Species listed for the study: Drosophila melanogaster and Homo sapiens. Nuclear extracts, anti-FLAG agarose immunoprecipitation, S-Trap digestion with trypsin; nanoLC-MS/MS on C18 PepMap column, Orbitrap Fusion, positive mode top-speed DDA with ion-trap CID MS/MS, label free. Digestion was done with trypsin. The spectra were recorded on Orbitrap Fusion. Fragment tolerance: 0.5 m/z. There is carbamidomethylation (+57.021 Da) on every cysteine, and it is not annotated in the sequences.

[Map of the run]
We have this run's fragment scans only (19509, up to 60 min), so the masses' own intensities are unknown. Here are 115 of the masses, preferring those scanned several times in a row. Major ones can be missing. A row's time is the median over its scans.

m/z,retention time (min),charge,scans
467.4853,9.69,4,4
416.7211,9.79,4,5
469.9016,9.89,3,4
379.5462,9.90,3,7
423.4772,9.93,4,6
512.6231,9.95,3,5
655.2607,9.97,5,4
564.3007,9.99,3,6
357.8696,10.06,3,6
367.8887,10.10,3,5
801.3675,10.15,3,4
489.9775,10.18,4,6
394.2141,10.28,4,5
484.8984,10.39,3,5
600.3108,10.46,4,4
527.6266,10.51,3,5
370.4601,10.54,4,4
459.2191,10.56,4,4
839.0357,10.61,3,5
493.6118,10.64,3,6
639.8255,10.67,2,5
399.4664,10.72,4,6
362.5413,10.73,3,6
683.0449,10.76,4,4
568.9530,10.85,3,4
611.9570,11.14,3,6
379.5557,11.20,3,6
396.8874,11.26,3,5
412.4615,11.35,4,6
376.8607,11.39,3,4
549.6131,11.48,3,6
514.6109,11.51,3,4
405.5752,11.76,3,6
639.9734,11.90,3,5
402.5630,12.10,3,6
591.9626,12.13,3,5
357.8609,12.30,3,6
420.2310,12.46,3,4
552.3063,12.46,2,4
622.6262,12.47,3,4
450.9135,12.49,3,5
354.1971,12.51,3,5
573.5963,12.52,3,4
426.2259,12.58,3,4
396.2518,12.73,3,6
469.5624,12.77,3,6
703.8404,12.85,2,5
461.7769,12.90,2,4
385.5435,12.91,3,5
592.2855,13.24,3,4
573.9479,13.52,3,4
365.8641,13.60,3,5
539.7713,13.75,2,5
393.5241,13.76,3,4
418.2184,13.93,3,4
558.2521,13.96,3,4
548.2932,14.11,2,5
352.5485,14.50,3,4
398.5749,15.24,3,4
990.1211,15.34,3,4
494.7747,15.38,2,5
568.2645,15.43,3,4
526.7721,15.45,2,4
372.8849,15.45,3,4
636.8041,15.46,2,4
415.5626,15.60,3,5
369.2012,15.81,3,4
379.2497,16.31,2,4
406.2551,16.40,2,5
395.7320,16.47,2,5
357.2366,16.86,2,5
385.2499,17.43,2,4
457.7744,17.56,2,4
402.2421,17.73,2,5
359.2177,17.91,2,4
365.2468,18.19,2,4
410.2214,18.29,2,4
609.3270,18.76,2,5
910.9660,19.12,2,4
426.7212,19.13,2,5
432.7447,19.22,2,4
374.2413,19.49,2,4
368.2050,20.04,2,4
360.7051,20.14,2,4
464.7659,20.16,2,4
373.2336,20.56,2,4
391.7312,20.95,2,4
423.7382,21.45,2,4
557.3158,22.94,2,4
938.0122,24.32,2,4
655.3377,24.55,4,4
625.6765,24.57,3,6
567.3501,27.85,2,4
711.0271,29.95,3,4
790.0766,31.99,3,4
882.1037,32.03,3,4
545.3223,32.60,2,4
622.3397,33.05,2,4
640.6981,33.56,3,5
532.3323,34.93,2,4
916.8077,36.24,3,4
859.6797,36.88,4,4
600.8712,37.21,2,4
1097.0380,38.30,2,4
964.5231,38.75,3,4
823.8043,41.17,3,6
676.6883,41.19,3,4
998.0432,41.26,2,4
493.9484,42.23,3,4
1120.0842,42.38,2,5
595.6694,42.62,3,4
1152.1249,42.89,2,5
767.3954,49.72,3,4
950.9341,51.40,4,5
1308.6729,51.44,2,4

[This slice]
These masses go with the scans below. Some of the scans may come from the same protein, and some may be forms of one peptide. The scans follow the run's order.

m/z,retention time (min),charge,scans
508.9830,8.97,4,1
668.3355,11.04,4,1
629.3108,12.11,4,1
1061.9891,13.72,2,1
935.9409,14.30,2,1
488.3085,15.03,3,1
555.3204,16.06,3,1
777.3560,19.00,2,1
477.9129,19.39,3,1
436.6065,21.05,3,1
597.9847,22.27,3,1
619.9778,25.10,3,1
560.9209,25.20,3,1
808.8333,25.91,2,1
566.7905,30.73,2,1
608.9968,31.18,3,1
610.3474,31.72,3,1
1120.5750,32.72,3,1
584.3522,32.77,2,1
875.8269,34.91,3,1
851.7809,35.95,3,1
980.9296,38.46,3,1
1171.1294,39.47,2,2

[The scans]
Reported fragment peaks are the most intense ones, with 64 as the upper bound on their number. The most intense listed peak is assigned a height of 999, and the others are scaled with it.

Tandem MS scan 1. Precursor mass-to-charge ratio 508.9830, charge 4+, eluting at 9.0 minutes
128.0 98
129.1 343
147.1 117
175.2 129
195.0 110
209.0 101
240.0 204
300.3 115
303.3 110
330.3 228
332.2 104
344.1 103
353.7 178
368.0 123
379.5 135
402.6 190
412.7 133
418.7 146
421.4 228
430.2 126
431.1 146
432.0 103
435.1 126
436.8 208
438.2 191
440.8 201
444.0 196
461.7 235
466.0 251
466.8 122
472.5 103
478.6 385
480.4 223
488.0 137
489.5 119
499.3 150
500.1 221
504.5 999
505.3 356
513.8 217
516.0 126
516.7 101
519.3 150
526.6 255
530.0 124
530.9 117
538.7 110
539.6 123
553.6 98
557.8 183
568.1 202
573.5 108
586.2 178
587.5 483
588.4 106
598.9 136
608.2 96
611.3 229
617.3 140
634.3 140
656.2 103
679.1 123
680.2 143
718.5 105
Assignment: QQQEHAHMSPYQHQQR
Match probability: 90%
From: LD29862p (Q4QQB6, Drosophila melanogaster)
Ions assigned:
m/z 129.1: b2^2
m/z 175.2: y1
m/z 303.3: y2
m/z 430.2: b7^2 or y6^2
m/z 431.1: y3
m/z 478.6: y7^2
m/z 504.5: p-H2O^4
m/z 568.1: y4
m/z 587.5: y9^2 or b10^2

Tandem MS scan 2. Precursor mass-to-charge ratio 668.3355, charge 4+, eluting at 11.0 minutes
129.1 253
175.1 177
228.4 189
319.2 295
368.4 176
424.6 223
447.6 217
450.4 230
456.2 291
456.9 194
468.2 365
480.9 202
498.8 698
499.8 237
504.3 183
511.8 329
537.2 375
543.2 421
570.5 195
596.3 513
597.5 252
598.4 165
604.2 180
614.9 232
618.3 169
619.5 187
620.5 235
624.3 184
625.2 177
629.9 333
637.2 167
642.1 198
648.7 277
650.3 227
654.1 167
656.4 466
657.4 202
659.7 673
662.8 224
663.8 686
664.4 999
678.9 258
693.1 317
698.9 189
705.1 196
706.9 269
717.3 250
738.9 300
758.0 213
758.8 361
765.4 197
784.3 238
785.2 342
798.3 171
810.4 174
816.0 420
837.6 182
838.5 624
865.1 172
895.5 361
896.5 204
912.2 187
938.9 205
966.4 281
Assignment: RVVLKPTSN[Deamidated]GSSSSGGDQQQLSHSGR
Match probability: 85%
Lower-ranked matches: another sequence or form (confidence 15%)
From: LD29862p (Q4QQB6, Drosophila melanogaster)
Ions assigned:
m/z 175.1: y1
m/z 319.2: y3
m/z 456.2: y4
m/z 468.2: b4
m/z 498.8: b9^2
m/z 543.2: y5
m/z 596.3: b5
m/z 597.5: b5+i
m/z 629.9: b19^3
m/z 656.4: y6
m/z 657.4: y6+i
m/z 663.8: p-H2O^4
m/z 678.9: y13^2
m/z 758.8: b16^2
m/z 784.3: y7
m/z 816.0: b17^2
m/z 895.5: y18^2
m/z 912.2: y8
m/z 938.9: y19^2

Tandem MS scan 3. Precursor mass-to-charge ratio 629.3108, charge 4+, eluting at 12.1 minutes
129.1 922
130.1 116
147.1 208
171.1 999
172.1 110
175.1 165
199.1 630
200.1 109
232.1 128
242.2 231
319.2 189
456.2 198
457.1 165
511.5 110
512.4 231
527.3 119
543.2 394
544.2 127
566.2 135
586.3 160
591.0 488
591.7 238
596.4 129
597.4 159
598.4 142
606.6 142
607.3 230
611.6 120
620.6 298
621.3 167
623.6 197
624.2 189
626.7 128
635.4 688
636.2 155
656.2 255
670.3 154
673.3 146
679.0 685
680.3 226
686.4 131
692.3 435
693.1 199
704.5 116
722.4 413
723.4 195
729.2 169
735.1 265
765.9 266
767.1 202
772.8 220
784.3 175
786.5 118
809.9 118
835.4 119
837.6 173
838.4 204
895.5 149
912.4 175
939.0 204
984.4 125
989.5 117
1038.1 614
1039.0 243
Against scan 2, the neutral mass is about 156.10 Da lighter. Shared peaks include scan 2's y4, y5, y6, y7, y8, y13^2, y18^2 and y19^2. Shifted by that mass, divided by the ion's charge: that scan's b16^2 to 680.3 (b15^2 here).
Assignment: VVLKPTSN[Deamidated]GSSSSGGDQQQLSHSGR
Match probability: 95%
From: LD29862p (Q4QQB6, Drosophila melanogaster)
Ions assigned:
m/z 171.1: a2
m/z 175.1: y1
m/z 199.1: b2
m/z 232.1: y2
m/z 319.2: y3
m/z 456.2: y4
m/z 543.2: y5
m/z 544.2: y5+i
m/z 597.4: y18^3
m/z 623.6: b13^2
m/z 635.4: y12^2
m/z 656.2: y6
m/z 679.0: y13^2
m/z 680.3: b15^2
m/z 692.3: y21^3
m/z 722.4: y14^2
m/z 765.9: y15^2
m/z 772.8: y23^3
m/z 784.3: y7
m/z 895.5: y18^2
m/z 912.4: y8
m/z 939.0: y19^2
m/z 984.4: b10
m/z 989.5: y20^2
m/z 1038.1: y21^2

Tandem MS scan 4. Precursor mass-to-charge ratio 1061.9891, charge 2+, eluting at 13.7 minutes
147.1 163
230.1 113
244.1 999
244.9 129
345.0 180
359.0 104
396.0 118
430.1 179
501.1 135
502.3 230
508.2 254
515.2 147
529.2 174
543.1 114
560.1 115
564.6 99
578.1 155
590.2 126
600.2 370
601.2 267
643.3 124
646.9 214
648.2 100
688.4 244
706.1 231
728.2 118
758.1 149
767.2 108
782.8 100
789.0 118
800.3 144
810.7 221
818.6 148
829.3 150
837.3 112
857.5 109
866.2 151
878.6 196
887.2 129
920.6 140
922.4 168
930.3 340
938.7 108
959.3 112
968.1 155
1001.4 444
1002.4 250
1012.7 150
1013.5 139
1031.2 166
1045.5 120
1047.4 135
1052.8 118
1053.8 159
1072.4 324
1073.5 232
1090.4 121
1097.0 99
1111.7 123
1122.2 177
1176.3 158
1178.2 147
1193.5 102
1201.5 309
Assignment: STSSSQQSEEAATTQAVADPK
Match probability: 99%
From: Regulator of G-protein signaling loco (loco, Q9VCX1, Drosophila melanogaster)
Ions assigned:
m/z 147.1: y1
m/z 244.1: y2
m/z 345.0: b4-H2O
m/z 359.0: y3
m/z 430.1: y4
m/z 529.2: y5
m/z 560.1: b6-H2O
m/z 578.1: b6
m/z 600.2: y6
m/z 706.1: b7
m/z 728.2: y7
m/z 829.3: y8
m/z 837.3: y16^2
m/z 922.4: b9
m/z 930.3: y9
m/z 1001.4: y10
m/z 1002.4: y10+i
m/z 1052.8: p-H2O^2
m/z 1072.4: y11
m/z 1073.5: y11+i
m/z 1122.2: b11
m/z 1176.3: b12-NH3
m/z 1193.5: b12
m/z 1201.5: y12

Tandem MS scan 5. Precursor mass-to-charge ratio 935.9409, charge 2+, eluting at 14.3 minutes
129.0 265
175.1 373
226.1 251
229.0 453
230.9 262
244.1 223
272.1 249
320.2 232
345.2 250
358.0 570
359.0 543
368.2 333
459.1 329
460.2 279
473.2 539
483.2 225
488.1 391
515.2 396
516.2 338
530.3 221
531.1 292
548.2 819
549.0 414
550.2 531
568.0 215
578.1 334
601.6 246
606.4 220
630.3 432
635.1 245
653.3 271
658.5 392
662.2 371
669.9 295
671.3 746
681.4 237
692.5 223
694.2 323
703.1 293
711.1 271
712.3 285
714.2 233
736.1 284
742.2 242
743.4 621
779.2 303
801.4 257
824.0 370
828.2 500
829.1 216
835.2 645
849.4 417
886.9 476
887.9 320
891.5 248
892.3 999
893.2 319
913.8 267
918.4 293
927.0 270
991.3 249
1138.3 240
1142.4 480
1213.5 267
Assignment: DDQEVAAGQGSAAPTPAASK
Match probability: 90%
From: LD29862p (Q4QQB6, Drosophila melanogaster)
Ions assigned:
m/z 129.0: y1-H2O
m/z 230.9: b2
m/z 473.2: y5
m/z 488.1: b4
m/z 653.3: y7-H2O
m/z 671.3: y7
m/z 692.5: y16^2
m/z 711.1: b7-H2O
m/z 712.3: b7-NH3
m/z 742.2: y8
m/z 927.0: p-H2O^2
m/z 1142.4: y13
m/z 1213.5: y14

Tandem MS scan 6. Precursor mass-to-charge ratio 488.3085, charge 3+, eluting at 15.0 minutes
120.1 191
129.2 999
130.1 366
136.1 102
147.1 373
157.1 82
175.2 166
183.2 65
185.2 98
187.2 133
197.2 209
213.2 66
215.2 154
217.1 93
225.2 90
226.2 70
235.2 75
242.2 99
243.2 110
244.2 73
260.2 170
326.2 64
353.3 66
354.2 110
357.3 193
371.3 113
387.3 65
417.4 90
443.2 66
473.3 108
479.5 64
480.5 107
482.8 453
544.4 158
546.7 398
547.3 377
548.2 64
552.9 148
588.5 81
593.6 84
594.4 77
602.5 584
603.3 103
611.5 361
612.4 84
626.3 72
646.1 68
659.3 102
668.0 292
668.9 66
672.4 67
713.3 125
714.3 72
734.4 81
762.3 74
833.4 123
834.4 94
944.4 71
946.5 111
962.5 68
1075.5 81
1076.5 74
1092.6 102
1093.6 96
Assignment: KIEPVNRPGLVLK
Match probability: 99%
From: Polycomb protein Sfmbt (Sfmbt, Q9VK33, Drosophila melanogaster)
Ions assigned:
m/z 129.2: y1-H2O
m/z 147.1: y1
m/z 225.2: b2-NH3
m/z 242.2: b2
m/z 243.2: y2-NH3
m/z 260.2: y2
m/z 353.3: b3-H2O
m/z 354.2: b3-NH3
m/z 371.3: b3
m/z 546.7: y10^2
m/z 552.9: b10^2
m/z 593.6: b11-H2O^2
m/z 602.5: b11^2
m/z 611.5: y11^2
m/z 626.3: y6
m/z 668.0: y12^2
m/z 1092.6: y10

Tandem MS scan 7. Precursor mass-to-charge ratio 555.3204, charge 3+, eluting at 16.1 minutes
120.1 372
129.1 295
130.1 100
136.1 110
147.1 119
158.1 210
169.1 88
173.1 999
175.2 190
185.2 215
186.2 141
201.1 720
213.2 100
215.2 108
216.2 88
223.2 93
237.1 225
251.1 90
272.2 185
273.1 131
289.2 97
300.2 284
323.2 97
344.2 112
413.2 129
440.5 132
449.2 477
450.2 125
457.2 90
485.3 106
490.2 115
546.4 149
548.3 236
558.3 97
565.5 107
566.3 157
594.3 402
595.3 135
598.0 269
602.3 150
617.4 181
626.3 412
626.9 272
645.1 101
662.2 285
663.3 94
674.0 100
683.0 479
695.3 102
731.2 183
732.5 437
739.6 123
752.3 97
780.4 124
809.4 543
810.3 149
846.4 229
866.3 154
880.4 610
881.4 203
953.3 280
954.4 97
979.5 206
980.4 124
Assignment: TVVLGSGAVAGGTPPKPR
Match probability: 99%
From: LD29862p (Q4QQB6, Drosophila melanogaster)
Ions assigned:
m/z 158.1: y1-NH3
m/z 173.1: a2
m/z 175.2: y1
m/z 201.1: b2
m/z 272.2: y2
m/z 300.2: b3
m/z 413.2: b4
m/z 457.2: b11^2
m/z 485.3: b12^2
m/z 490.2: y10^2
m/z 594.3: y5
m/z 595.3: y5+i
m/z 598.0: y13^2
m/z 626.3: y14^2
m/z 683.0: y15^2
m/z 695.3: y6
m/z 732.5: y16^2
m/z 752.3: y7
m/z 809.4: y8
m/z 810.3: y8+i
m/z 880.4: y9
m/z 881.4: y9+i
m/z 979.5: y10
m/z 980.4: y10+i

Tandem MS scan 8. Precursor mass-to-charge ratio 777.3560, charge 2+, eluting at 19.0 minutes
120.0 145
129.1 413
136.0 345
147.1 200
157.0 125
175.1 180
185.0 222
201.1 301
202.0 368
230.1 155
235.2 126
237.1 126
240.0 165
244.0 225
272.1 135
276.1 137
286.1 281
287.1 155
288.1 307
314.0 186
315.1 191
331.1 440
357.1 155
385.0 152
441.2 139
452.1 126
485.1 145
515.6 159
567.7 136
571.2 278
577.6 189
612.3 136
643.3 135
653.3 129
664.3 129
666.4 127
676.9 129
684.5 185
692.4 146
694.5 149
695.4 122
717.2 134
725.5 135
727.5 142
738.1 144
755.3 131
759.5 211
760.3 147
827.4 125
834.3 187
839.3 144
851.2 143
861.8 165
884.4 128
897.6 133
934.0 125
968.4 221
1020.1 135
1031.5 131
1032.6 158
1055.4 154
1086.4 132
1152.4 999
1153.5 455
Assignment: SNEAPSETSSLFER
Match probability: 99%
From: Regulator of G-protein signaling loco (loco, Q9VCX1, Drosophila melanogaster)
Ions assigned:
m/z 120.0: immonium F
m/z 157.0: y1-H2O
m/z 175.1: y1
m/z 185.0: b2-NH3
m/z 202.0: b2
m/z 286.1: y2-H2O
m/z 314.0: b3-NH3
m/z 331.1: b3
m/z 612.3: y11^2
m/z 676.9: y12^2
m/z 839.3: y7
m/z 968.4: y8
m/z 1055.4: y9
m/z 1086.4: b11-NH3
m/z 1152.4: y10
m/z 1153.5: y10+i

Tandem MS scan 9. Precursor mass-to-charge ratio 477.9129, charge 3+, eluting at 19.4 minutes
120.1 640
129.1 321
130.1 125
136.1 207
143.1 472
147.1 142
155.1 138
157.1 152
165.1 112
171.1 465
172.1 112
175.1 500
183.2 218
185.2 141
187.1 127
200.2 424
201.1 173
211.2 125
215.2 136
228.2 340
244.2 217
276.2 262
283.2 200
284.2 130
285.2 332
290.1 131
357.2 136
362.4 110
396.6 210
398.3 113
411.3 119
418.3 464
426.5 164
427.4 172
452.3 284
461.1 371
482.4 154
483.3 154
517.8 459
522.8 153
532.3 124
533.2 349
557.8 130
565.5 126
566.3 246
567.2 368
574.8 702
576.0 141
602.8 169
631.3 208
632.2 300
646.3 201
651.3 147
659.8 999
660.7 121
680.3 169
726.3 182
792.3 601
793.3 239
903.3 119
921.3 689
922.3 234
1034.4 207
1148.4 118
Assignment: LGLNLECVDKDR
Match probability: 99%
From: Polycomb protein Sfmbt (Sfmbt, Q9VK33, Drosophila melanogaster)
Ions assigned:
m/z 143.1: a2
m/z 157.1: y1-H2O
m/z 171.1: b2
m/z 175.1: y1
m/z 290.1: y2
m/z 396.6: y6^2
m/z 398.3: b4
m/z 418.3: y3
m/z 452.3: y7-H2O^2
m/z 461.1: y7^2
m/z 483.3: a5
m/z 517.8: y8^2
m/z 533.2: y4
m/z 574.8: y9^2
m/z 631.3: y10^2
m/z 632.2: y5
m/z 659.8: y11^2
m/z 792.3: y6
m/z 793.3: y6+i
m/z 921.3: y7
m/z 922.3: y7+i
m/z 1034.4: y8
m/z 1148.4: y9

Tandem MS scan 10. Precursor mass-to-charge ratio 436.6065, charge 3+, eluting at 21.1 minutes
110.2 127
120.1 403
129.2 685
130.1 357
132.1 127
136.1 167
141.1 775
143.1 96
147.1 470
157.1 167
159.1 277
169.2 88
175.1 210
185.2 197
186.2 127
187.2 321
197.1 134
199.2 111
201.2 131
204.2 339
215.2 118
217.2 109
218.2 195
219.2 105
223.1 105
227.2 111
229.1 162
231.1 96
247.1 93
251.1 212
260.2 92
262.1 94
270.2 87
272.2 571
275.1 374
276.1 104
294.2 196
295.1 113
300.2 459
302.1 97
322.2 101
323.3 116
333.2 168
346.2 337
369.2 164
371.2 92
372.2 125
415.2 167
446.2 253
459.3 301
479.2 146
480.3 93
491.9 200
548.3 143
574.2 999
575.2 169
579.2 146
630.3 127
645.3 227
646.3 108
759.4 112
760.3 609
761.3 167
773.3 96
Assignment: VTTAAHLALLVAK
Match probability: 65%
Lower-ranked matches: another sequence or form (confidence 35%)
From: Solute carrier family 12 member 6 (SLC12A6, Q9UHW9, Homo sapiens), if the peptide is right
Ions assigned:
m/z 129.2: y1-H2O
m/z 147.1: y1
m/z 201.2: b2
m/z 218.2: y2
m/z 272.2: y5^2
m/z 302.1: b3

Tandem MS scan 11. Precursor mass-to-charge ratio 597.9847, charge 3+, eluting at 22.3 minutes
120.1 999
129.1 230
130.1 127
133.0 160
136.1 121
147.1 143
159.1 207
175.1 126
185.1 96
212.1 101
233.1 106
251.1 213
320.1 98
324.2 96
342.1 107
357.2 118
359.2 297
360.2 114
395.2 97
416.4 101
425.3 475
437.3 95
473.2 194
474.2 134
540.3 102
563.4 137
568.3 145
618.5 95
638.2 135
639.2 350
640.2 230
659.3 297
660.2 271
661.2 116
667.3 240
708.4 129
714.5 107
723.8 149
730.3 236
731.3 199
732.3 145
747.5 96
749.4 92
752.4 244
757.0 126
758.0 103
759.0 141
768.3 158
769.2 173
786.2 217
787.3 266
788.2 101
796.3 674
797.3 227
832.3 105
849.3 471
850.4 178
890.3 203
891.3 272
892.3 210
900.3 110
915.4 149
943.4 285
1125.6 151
Assignment: SLRPNVEFPNGSVTFK
Match probability: 99%
From: GEO09167p1 (Nph, Q9VAC4, Drosophila melanogaster)
Ions assigned:
m/z 120.1: immonium F
m/z 147.1: y1
m/z 357.2: b3
m/z 395.2: y3
m/z 425.3: y8^2
m/z 540.3: a5
m/z 563.4: y10^2
m/z 568.3: b5
m/z 638.2: y6
m/z 639.2: a6
m/z 667.3: b6
m/z 752.4: y7
m/z 796.3: b7 or y14^2
m/z 832.3: y8-NH3
m/z 849.3: y8
m/z 850.4: y8+i
m/z 943.4: b8
m/z 1125.6: y10

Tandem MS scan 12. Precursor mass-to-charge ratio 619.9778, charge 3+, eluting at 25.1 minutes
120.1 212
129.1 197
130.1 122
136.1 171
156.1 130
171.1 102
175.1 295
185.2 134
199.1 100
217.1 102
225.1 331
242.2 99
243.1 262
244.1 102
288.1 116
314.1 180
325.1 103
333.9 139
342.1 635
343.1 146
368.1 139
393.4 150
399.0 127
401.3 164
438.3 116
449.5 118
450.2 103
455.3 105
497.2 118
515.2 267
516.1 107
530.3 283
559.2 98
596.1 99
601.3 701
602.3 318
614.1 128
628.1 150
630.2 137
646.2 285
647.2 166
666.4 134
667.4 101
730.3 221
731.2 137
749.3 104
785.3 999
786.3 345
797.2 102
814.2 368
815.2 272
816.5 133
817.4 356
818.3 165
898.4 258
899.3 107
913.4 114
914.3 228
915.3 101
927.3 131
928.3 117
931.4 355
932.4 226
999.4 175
Assignment: ETHFMPAINSEAELLR
Match probability: 99%
From: LD29862p (Q4QQB6, Drosophila melanogaster)
Ions assigned:
m/z 120.1: immonium F
m/z 175.1: y1
m/z 288.1: y2
m/z 368.1: b3
m/z 401.3: y3
m/z 455.3: b8-H2O^2
m/z 497.2: b4-H2O
m/z 515.2: b4
m/z 516.1: b4+i
m/z 530.3: y4
m/z 601.3: y5
m/z 602.3: y5+i
m/z 614.1: p-H2O^3
m/z 628.1: b5-H2O
m/z 646.2: b5
m/z 730.3: y6
m/z 731.2: y6+i
m/z 814.2: b7 or y14^2
m/z 817.4: y7
m/z 818.3: y7+i
m/z 914.3: y8-NH3
m/z 915.3: y8-NH3+i
m/z 927.3: b8
m/z 931.4: y8
m/z 932.4: y8+i

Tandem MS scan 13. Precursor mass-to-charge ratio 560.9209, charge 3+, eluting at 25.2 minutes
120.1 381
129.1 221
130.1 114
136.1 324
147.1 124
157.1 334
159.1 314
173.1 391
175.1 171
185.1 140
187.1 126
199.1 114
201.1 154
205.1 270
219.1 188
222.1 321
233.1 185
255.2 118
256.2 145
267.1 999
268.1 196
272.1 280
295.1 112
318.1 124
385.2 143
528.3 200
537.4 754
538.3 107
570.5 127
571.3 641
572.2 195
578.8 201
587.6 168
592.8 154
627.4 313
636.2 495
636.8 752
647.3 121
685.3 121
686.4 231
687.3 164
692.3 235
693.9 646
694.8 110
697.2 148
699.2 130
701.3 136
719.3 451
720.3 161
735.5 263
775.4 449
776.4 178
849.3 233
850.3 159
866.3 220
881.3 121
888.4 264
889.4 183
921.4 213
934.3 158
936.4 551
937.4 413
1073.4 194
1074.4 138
Assignment: MYDPTHSYDWLPR
Match probability: 99%
From: Polycomb protein Sfmbt (Sfmbt, Q9VK33, Drosophila melanogaster)
Ions assigned:
m/z 136.1: immonium Y
m/z 157.1: y1-H2O
m/z 159.1: immonium W
m/z 175.1: y1
m/z 267.1: a2
m/z 272.1: y2
m/z 295.1: b2
m/z 385.2: y3
m/z 528.3: y8-H2O^2
m/z 537.4: y8^2
m/z 571.3: y4
m/z 572.2: y4+i
m/z 636.8: y10^2
m/z 686.4: y5
m/z 693.9: y11^2
m/z 775.4: y12^2
m/z 849.3: y6
m/z 850.3: y6+i
m/z 936.4: y7
m/z 937.4: y7+i
m/z 1073.4: y8
m/z 1074.4: y8+i

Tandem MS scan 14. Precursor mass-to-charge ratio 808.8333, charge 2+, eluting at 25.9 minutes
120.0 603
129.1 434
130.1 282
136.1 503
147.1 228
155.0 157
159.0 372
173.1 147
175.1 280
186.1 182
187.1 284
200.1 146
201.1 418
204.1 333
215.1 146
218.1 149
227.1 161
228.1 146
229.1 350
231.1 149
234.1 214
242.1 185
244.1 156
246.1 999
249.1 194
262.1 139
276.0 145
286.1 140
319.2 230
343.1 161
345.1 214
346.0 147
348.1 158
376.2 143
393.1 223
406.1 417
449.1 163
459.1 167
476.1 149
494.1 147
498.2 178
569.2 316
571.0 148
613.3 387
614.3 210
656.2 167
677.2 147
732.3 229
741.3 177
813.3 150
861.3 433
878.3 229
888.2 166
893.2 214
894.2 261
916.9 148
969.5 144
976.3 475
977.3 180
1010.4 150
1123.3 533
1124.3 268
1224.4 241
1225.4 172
Assignment: MNFTFDEYYSDGK
Match probability: 99%
From: Polycomb protein Sfmbt (Sfmbt, Q9VK33, Drosophila melanogaster)
Ions assigned:
m/z 120.0: immonium F
m/z 129.1: y1-H2O
m/z 136.1: immonium Y
m/z 147.1: y1
m/z 186.1: y2-H2O
m/z 204.1: y2
m/z 218.1: a2
m/z 229.1: b2-NH3
m/z 246.1: b2
m/z 319.2: y3
m/z 393.1: b3
m/z 406.1: y4
m/z 476.1: b4-H2O
m/z 494.1: b4
m/z 569.2: y5
m/z 732.3: y6
m/z 861.3: y7
m/z 976.3: y8
m/z 977.3: y8+i
m/z 1123.3: y9
m/z 1124.3: y9+i
m/z 1224.4: y10
m/z 1225.4: y10+i

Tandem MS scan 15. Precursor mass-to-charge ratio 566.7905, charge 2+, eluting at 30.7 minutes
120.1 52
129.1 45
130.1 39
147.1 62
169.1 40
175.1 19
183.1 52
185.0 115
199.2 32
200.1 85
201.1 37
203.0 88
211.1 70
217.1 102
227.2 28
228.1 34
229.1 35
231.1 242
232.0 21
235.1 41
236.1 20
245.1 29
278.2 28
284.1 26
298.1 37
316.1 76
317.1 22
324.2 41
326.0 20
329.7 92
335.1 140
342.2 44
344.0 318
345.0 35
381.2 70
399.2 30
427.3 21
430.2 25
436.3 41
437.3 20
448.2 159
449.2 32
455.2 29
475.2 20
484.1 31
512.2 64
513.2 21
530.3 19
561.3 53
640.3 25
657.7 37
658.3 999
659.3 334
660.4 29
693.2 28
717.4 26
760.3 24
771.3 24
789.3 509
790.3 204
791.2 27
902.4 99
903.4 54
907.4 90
Assignment: DDIMPLLGMK
Match probability: 99%
From: Polycomb protein Sfmbt (Sfmbt, Q9VK33, Drosophila melanogaster)
Ions assigned:
m/z 129.1: y1-H2O
m/z 147.1: y1
m/z 203.0: a2
m/z 231.1: b2
m/z 278.2: y2
m/z 316.1: a3
m/z 326.0: b3-H2O
m/z 329.7: y6^2
m/z 335.1: y3
m/z 344.0: b3
m/z 430.2: y4-H2O
m/z 448.2: y4
m/z 449.2: y4+i
m/z 475.2: b4
m/z 561.3: y5
m/z 640.3: y6-H2O
m/z 658.3: y6
m/z 659.3: y6+i
m/z 771.3: y7-H2O
m/z 789.3: y7
m/z 790.3: y7+i
m/z 902.4: y8
m/z 903.4: y8+i

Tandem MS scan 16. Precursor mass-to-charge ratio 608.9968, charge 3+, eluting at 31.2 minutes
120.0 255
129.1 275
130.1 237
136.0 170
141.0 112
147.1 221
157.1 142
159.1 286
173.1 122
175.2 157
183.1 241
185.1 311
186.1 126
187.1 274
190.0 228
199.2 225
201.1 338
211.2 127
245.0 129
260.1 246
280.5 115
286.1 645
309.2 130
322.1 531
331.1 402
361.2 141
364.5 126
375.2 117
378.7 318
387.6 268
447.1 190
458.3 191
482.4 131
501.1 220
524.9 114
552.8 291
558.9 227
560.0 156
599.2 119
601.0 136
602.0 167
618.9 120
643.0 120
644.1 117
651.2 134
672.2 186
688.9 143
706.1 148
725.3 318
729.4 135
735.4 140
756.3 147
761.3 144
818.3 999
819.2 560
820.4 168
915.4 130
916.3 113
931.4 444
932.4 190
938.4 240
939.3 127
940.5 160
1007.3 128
Assignment: HGDHLTLLNVFNGFLK
Match probability: 99%
From: ATP-dependent RNA helicase DHX33 (ath, Q9VL25, Drosophila melanogaster)
Ions assigned:
m/z 120.0: immonium F
m/z 129.1: y1-H2O
m/z 147.1: y1
m/z 260.1: y2
m/z 280.5: b5^2
m/z 331.1: b6^2
m/z 447.1: b4
m/z 501.1: b9^2
m/z 725.3: y6
m/z 756.3: b7-H2O
m/z 938.4: y8
m/z 939.3: y8+i

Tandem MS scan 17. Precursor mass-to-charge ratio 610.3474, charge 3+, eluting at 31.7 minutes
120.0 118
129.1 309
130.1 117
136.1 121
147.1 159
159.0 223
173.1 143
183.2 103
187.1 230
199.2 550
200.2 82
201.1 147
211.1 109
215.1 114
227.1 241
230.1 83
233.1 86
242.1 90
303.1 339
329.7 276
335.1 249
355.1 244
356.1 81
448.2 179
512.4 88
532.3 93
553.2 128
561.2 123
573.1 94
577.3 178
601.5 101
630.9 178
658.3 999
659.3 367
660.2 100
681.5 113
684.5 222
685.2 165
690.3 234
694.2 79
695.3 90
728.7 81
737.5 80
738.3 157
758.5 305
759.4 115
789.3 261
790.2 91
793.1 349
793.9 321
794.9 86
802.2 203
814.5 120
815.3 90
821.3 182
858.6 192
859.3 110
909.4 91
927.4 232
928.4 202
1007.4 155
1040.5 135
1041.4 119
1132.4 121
Relative to scan 15, the neutral mass is about 696.45 Da heavier. Recurring here: scan 15's y1, y3, y4, y5, y6, y6^2 and y7. Shifted by that mass: scan 15's b2 to 927.4 (b8 here), b3 to 1040.5 (b9 here).
Assignment: LLQLTKDDIMPLLGMK
Match probability: 99%
From: Polycomb protein Sfmbt (Sfmbt, Q9VK33, Drosophila melanogaster)
Ions assigned:
m/z 129.1: y1-H2O
m/z 147.1: y1
m/z 199.2: a2
m/z 227.1: b2
m/z 329.7: y6^2
m/z 335.1: y3
m/z 355.1: b3
m/z 356.1: b3+i
m/z 448.2: y4
m/z 561.2: y5
m/z 577.3: b10-H2O^2
m/z 630.9: y11^2
m/z 658.3: y6
m/z 659.3: y6+i
m/z 681.5: y12^2
m/z 738.3: y13^2
m/z 789.3: y7
m/z 790.2: y7+i
m/z 793.1: y14-H2O^2
m/z 802.2: y14^2
m/z 858.6: y15^2
m/z 909.4: b8-H2O
m/z 927.4: b8
m/z 1040.5: b9
m/z 1132.4: y10

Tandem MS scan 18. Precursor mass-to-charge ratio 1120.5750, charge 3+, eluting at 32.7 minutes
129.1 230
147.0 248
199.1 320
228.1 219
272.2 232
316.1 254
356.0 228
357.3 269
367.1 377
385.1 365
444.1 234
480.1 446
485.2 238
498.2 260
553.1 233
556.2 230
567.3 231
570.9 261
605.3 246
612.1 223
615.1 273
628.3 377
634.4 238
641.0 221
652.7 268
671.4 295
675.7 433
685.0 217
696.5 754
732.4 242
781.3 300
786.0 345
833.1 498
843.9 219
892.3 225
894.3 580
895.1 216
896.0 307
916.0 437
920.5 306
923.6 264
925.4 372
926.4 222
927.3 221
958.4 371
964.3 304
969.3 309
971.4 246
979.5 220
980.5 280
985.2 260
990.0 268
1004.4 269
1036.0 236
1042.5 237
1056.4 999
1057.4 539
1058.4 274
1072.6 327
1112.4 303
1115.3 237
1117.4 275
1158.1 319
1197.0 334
Assignment: none found

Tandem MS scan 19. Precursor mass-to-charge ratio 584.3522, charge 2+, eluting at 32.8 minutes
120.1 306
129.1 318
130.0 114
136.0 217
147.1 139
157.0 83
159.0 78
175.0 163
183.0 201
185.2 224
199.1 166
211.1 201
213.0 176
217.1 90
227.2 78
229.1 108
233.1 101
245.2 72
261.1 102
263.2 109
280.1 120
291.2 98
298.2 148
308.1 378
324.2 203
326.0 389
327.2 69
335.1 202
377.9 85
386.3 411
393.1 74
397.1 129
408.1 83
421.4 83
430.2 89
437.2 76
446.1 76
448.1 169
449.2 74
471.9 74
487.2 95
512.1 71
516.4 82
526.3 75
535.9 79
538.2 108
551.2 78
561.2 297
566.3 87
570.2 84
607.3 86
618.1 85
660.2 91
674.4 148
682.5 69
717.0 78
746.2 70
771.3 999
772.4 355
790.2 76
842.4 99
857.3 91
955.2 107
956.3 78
Assignment: [Gln->pyro-Glu]-QTIAPILLTSK
Match probability: 99%
From: ATP-dependent RNA helicase DHX33 (ath, Q9VL25, Drosophila melanogaster)
Ions assigned:
m/z 129.1: y1-H2O
m/z 147.1: y1
m/z 185.2: a2
m/z 213.0: b2
m/z 217.1: y2-NH3
m/z 298.2: a3
m/z 308.1: b3-H2O
m/z 326.0: b3
m/z 335.1: y3
m/z 386.3: y7^2
m/z 397.1: b4
m/z 430.2: y4-H2O
m/z 448.1: y4
m/z 561.2: y5
m/z 607.3: b6
m/z 674.4: y6
m/z 771.3: y7
m/z 772.4: y7+i
m/z 842.4: y8

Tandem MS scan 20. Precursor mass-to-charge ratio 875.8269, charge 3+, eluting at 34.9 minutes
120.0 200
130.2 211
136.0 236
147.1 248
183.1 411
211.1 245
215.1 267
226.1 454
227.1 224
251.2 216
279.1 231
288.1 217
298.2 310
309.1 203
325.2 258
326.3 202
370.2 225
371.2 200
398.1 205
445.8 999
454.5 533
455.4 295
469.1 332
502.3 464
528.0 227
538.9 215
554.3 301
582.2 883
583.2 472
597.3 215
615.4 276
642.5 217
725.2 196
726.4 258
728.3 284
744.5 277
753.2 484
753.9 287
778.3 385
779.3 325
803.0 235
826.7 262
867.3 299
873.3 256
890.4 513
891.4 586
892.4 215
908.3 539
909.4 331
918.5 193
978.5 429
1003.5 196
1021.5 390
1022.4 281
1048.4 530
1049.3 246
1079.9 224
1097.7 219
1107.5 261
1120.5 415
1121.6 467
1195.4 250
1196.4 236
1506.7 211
Assignment: IHFALPQTIVPLSTESLYNLQLK
Match probability: 98%
From: RE73736p (spoon, Q7KVW1, Drosophila melanogaster)
Ions assigned:
m/z 120.0: immonium F
m/z 136.0: immonium Y
m/z 147.1: y1
m/z 251.2: y4^2 or b2
m/z 370.2: a3 or y3-H2O
m/z 398.1: b3
m/z 454.5: b8^2
m/z 469.1: b4
m/z 554.3: y9^2
m/z 582.2: b5
m/z 597.3: y5-H2O
m/z 615.4: y5
m/z 744.5: y13-H2O^2
m/z 753.2: y13^2
m/z 778.3: y6
m/z 803.0: y14^2
m/z 890.4: b8-H2O
m/z 891.4: y7
m/z 892.4: y7+i
m/z 908.3: b8
m/z 909.4: b8+i
m/z 978.5: y8
m/z 1003.5: b9-H2O
m/z 1021.5: b9
m/z 1107.5: y9
m/z 1120.5: b10

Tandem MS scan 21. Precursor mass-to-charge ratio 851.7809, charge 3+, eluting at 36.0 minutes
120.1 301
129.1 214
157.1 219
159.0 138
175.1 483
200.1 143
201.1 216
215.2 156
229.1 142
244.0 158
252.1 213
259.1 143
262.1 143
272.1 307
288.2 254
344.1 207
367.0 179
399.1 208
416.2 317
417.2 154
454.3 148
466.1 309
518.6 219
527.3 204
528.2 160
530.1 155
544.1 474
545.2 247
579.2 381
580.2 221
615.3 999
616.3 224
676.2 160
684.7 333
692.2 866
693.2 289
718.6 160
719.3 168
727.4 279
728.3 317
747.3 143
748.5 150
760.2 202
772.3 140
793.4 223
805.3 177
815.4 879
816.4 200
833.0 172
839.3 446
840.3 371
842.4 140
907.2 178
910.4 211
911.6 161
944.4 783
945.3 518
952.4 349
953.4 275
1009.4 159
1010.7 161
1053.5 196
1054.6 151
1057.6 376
Assignment: NHDVLIFLTGQEEIESLAQQIR
Match probability: 99%
From: ATP-dependent RNA helicase DHX33 (ath, Q9VL25, Drosophila melanogaster)
Ions assigned:
m/z 120.1: immonium F
m/z 157.1: y1-H2O
m/z 175.1: y1
m/z 252.1: b2
m/z 288.2: y2
m/z 367.0: b3
m/z 416.2: y3
m/z 466.1: b4
m/z 527.3: b9^2
m/z 544.1: y4
m/z 579.2: b5
m/z 615.3: y5
m/z 616.3: y5+i
m/z 684.7: b12^2
m/z 692.2: b6
m/z 693.2: b6+i
m/z 728.3: y6
m/z 805.3: b14^2
m/z 815.4: y7
m/z 816.4: y7+i
m/z 839.3: b7
m/z 944.4: y8
m/z 945.3: y8+i
m/z 952.4: b8
m/z 1053.5: b9
m/z 1054.6: b9+i
m/z 1057.6: y9

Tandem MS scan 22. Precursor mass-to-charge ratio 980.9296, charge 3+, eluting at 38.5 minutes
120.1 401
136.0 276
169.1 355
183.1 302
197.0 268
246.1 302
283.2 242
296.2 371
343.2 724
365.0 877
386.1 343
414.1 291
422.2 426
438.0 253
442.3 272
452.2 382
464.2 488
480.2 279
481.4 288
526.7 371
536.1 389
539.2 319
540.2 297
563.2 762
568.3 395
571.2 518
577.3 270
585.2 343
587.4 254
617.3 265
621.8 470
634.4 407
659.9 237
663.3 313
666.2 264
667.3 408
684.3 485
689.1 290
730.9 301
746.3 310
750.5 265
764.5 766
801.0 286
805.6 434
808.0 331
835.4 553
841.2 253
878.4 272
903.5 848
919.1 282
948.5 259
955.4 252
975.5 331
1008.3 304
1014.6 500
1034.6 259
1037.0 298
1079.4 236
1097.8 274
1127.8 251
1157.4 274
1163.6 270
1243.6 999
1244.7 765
Assignment: SQAVNAIPAIVAPPVAVVPVVLAPQPVPVK
Match probability: 90%
From: C2H2-type domain-containing protein (Dmel\CG11122, Q9VZ30, Drosophila melanogaster)
Ions assigned:
m/z 246.1: y2
m/z 343.2: y3
m/z 386.1: b4
m/z 442.3: y4
m/z 539.2: y5
m/z 571.2: b6
m/z 666.2: b7-H2O
m/z 667.3: y6
m/z 684.3: b7
m/z 746.3: y7-H2O
m/z 750.5: b16^2
m/z 764.5: y7
m/z 835.4: y8
m/z 903.5: y18^2
m/z 948.5: y9
m/z 1243.6: y12
m/z 1244.7: y12+i

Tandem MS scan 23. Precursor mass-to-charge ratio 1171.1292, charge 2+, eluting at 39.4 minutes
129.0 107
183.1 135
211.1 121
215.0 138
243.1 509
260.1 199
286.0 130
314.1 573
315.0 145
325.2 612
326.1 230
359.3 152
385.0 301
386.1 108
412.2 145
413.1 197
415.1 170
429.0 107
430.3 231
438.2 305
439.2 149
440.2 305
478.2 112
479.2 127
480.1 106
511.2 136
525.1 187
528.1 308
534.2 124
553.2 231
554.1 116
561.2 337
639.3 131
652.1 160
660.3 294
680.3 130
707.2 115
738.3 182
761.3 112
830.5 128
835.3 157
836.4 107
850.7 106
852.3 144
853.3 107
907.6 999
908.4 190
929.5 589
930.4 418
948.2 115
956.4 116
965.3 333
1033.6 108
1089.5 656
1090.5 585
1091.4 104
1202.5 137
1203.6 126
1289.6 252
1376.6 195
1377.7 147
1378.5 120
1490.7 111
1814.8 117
Assignment: LEAVDPLNLSSICPATVMAVLK
Match probability: 99%
From: Polycomb protein Sfmbt (Sfmbt, Q9VK33, Drosophila melanogaster)
Ions assigned:
m/z 129.0: y1-H2O
m/z 215.0: a2
m/z 243.1: b2
m/z 260.1: y2
m/z 286.0: a3
m/z 314.1: b3
m/z 359.3: y3
m/z 412.2: y4-H2O
m/z 413.1: b4
m/z 430.3: y4
m/z 511.2: b5-NH3
m/z 528.1: b5
m/z 561.2: y5
m/z 660.3: y6
m/z 738.3: b7
m/z 761.3: y7
m/z 835.3: b8-NH3
m/z 836.4: b8-NH3+i
m/z 852.3: b8
m/z 907.6: y17^2
m/z 929.5: y9
m/z 930.4: y9+i
m/z 965.3: b9 or y18^2
m/z 1089.5: y10
m/z 1202.5: y11
m/z 1203.6: y11+i
m/z 1289.6: y12
m/z 1376.6: y13
m/z 1377.7: y13+i

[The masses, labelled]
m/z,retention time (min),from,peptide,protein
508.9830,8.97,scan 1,QQQEHAHMSPYQHQQR,LD29862p (Q4QQB6)
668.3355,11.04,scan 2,RVVLKPTSN[Deamidated]GSSSSGGDQQQLSHSGR,LD29862p (Q4QQB6)
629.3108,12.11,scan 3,VVLKPTSN[Deamidated]GSSSSGGDQQQLSHSGR,LD29862p (Q4QQB6)
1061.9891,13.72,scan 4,STSSSQQSEEAATTQAVADPK,loco
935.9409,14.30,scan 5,DDQEVAAGQGSAAPTPAASK,LD29862p (Q4QQB6)
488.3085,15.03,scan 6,KIEPVNRPGLVLK,Sfmbt
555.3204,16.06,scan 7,TVVLGSGAVAGGTPPKPR,LD29862p (Q4QQB6)
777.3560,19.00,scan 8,SNEAPSETSSLFER,loco
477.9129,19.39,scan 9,LGLNLECVDKDR,Sfmbt
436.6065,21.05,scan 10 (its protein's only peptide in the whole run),VTTAAHLALLVAK (uncertain),"SLC12A6, if the peptide is right (rests on one peptide)"
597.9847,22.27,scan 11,SLRPNVEFPNGSVTFK,Nph
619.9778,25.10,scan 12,ETHFMPAINSEAELLR,LD29862p (Q4QQB6)
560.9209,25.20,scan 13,MYDPTHSYDWLPR,Sfmbt
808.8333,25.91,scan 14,MNFTFDEYYSDGK,Sfmbt
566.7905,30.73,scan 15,DDIMPLLGMK,Sfmbt
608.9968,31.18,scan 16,HGDHLTLLNVFNGFLK,ath
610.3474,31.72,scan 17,LLQLTKDDIMPLLGMK,Sfmbt
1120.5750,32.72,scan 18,unknown,-
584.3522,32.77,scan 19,[Gln->pyro-Glu]-QTIAPILLTSK,ath
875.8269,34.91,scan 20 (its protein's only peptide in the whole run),IHFALPQTIVPLSTESLYNLQLK,spoon (rests on one peptide)
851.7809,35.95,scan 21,NHDVLIFLTGQEEIESLAQQIR,ath
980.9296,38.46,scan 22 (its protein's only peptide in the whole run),SQAVNAIPAIVAPPVAVVPVVLAPQPVPVK,C2H2-type domain-containing protein (Q9VZ30) (rests on one peptide)
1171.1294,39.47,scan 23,LEAVDPLNLSSICPATVMAVLK,Sfmbt

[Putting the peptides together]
- Scans 1, 2, 3, 5, 7 and 12: 6 peptides of LD29862p (Q4QQB6, Drosophila melanogaster). These scans cover residues 316-331, 661-676, 896-915, 1010-1027 and 1105-1130 of its 1203 residues.
- Scans 4 and 8: 2 peptides of Regulator of G-protein signaling loco (loco, Q9VCX1, Drosophila melanogaster). These scans cover residues 1275-1288 and 1311-1331 of its 1541 residues.
- Scans 6, 9, 13, 14, 15, 17 and 23: 7 peptides of Polycomb protein Sfmbt (Sfmbt, Q9VK33, Drosophila melanogaster). These scans cover residues 295-307, 529-541, 689-700, 782-794, 804-825 and 1171-1186 of its 1220 residues.
- Scans 16, 19 and 21: 3 peptides of ATP-dependent RNA helicase DHX33 (ath, Q9VL25, Drosophila melanogaster). These scans cover residues 47-57, 281-302 and 547-562 of its 694 residues.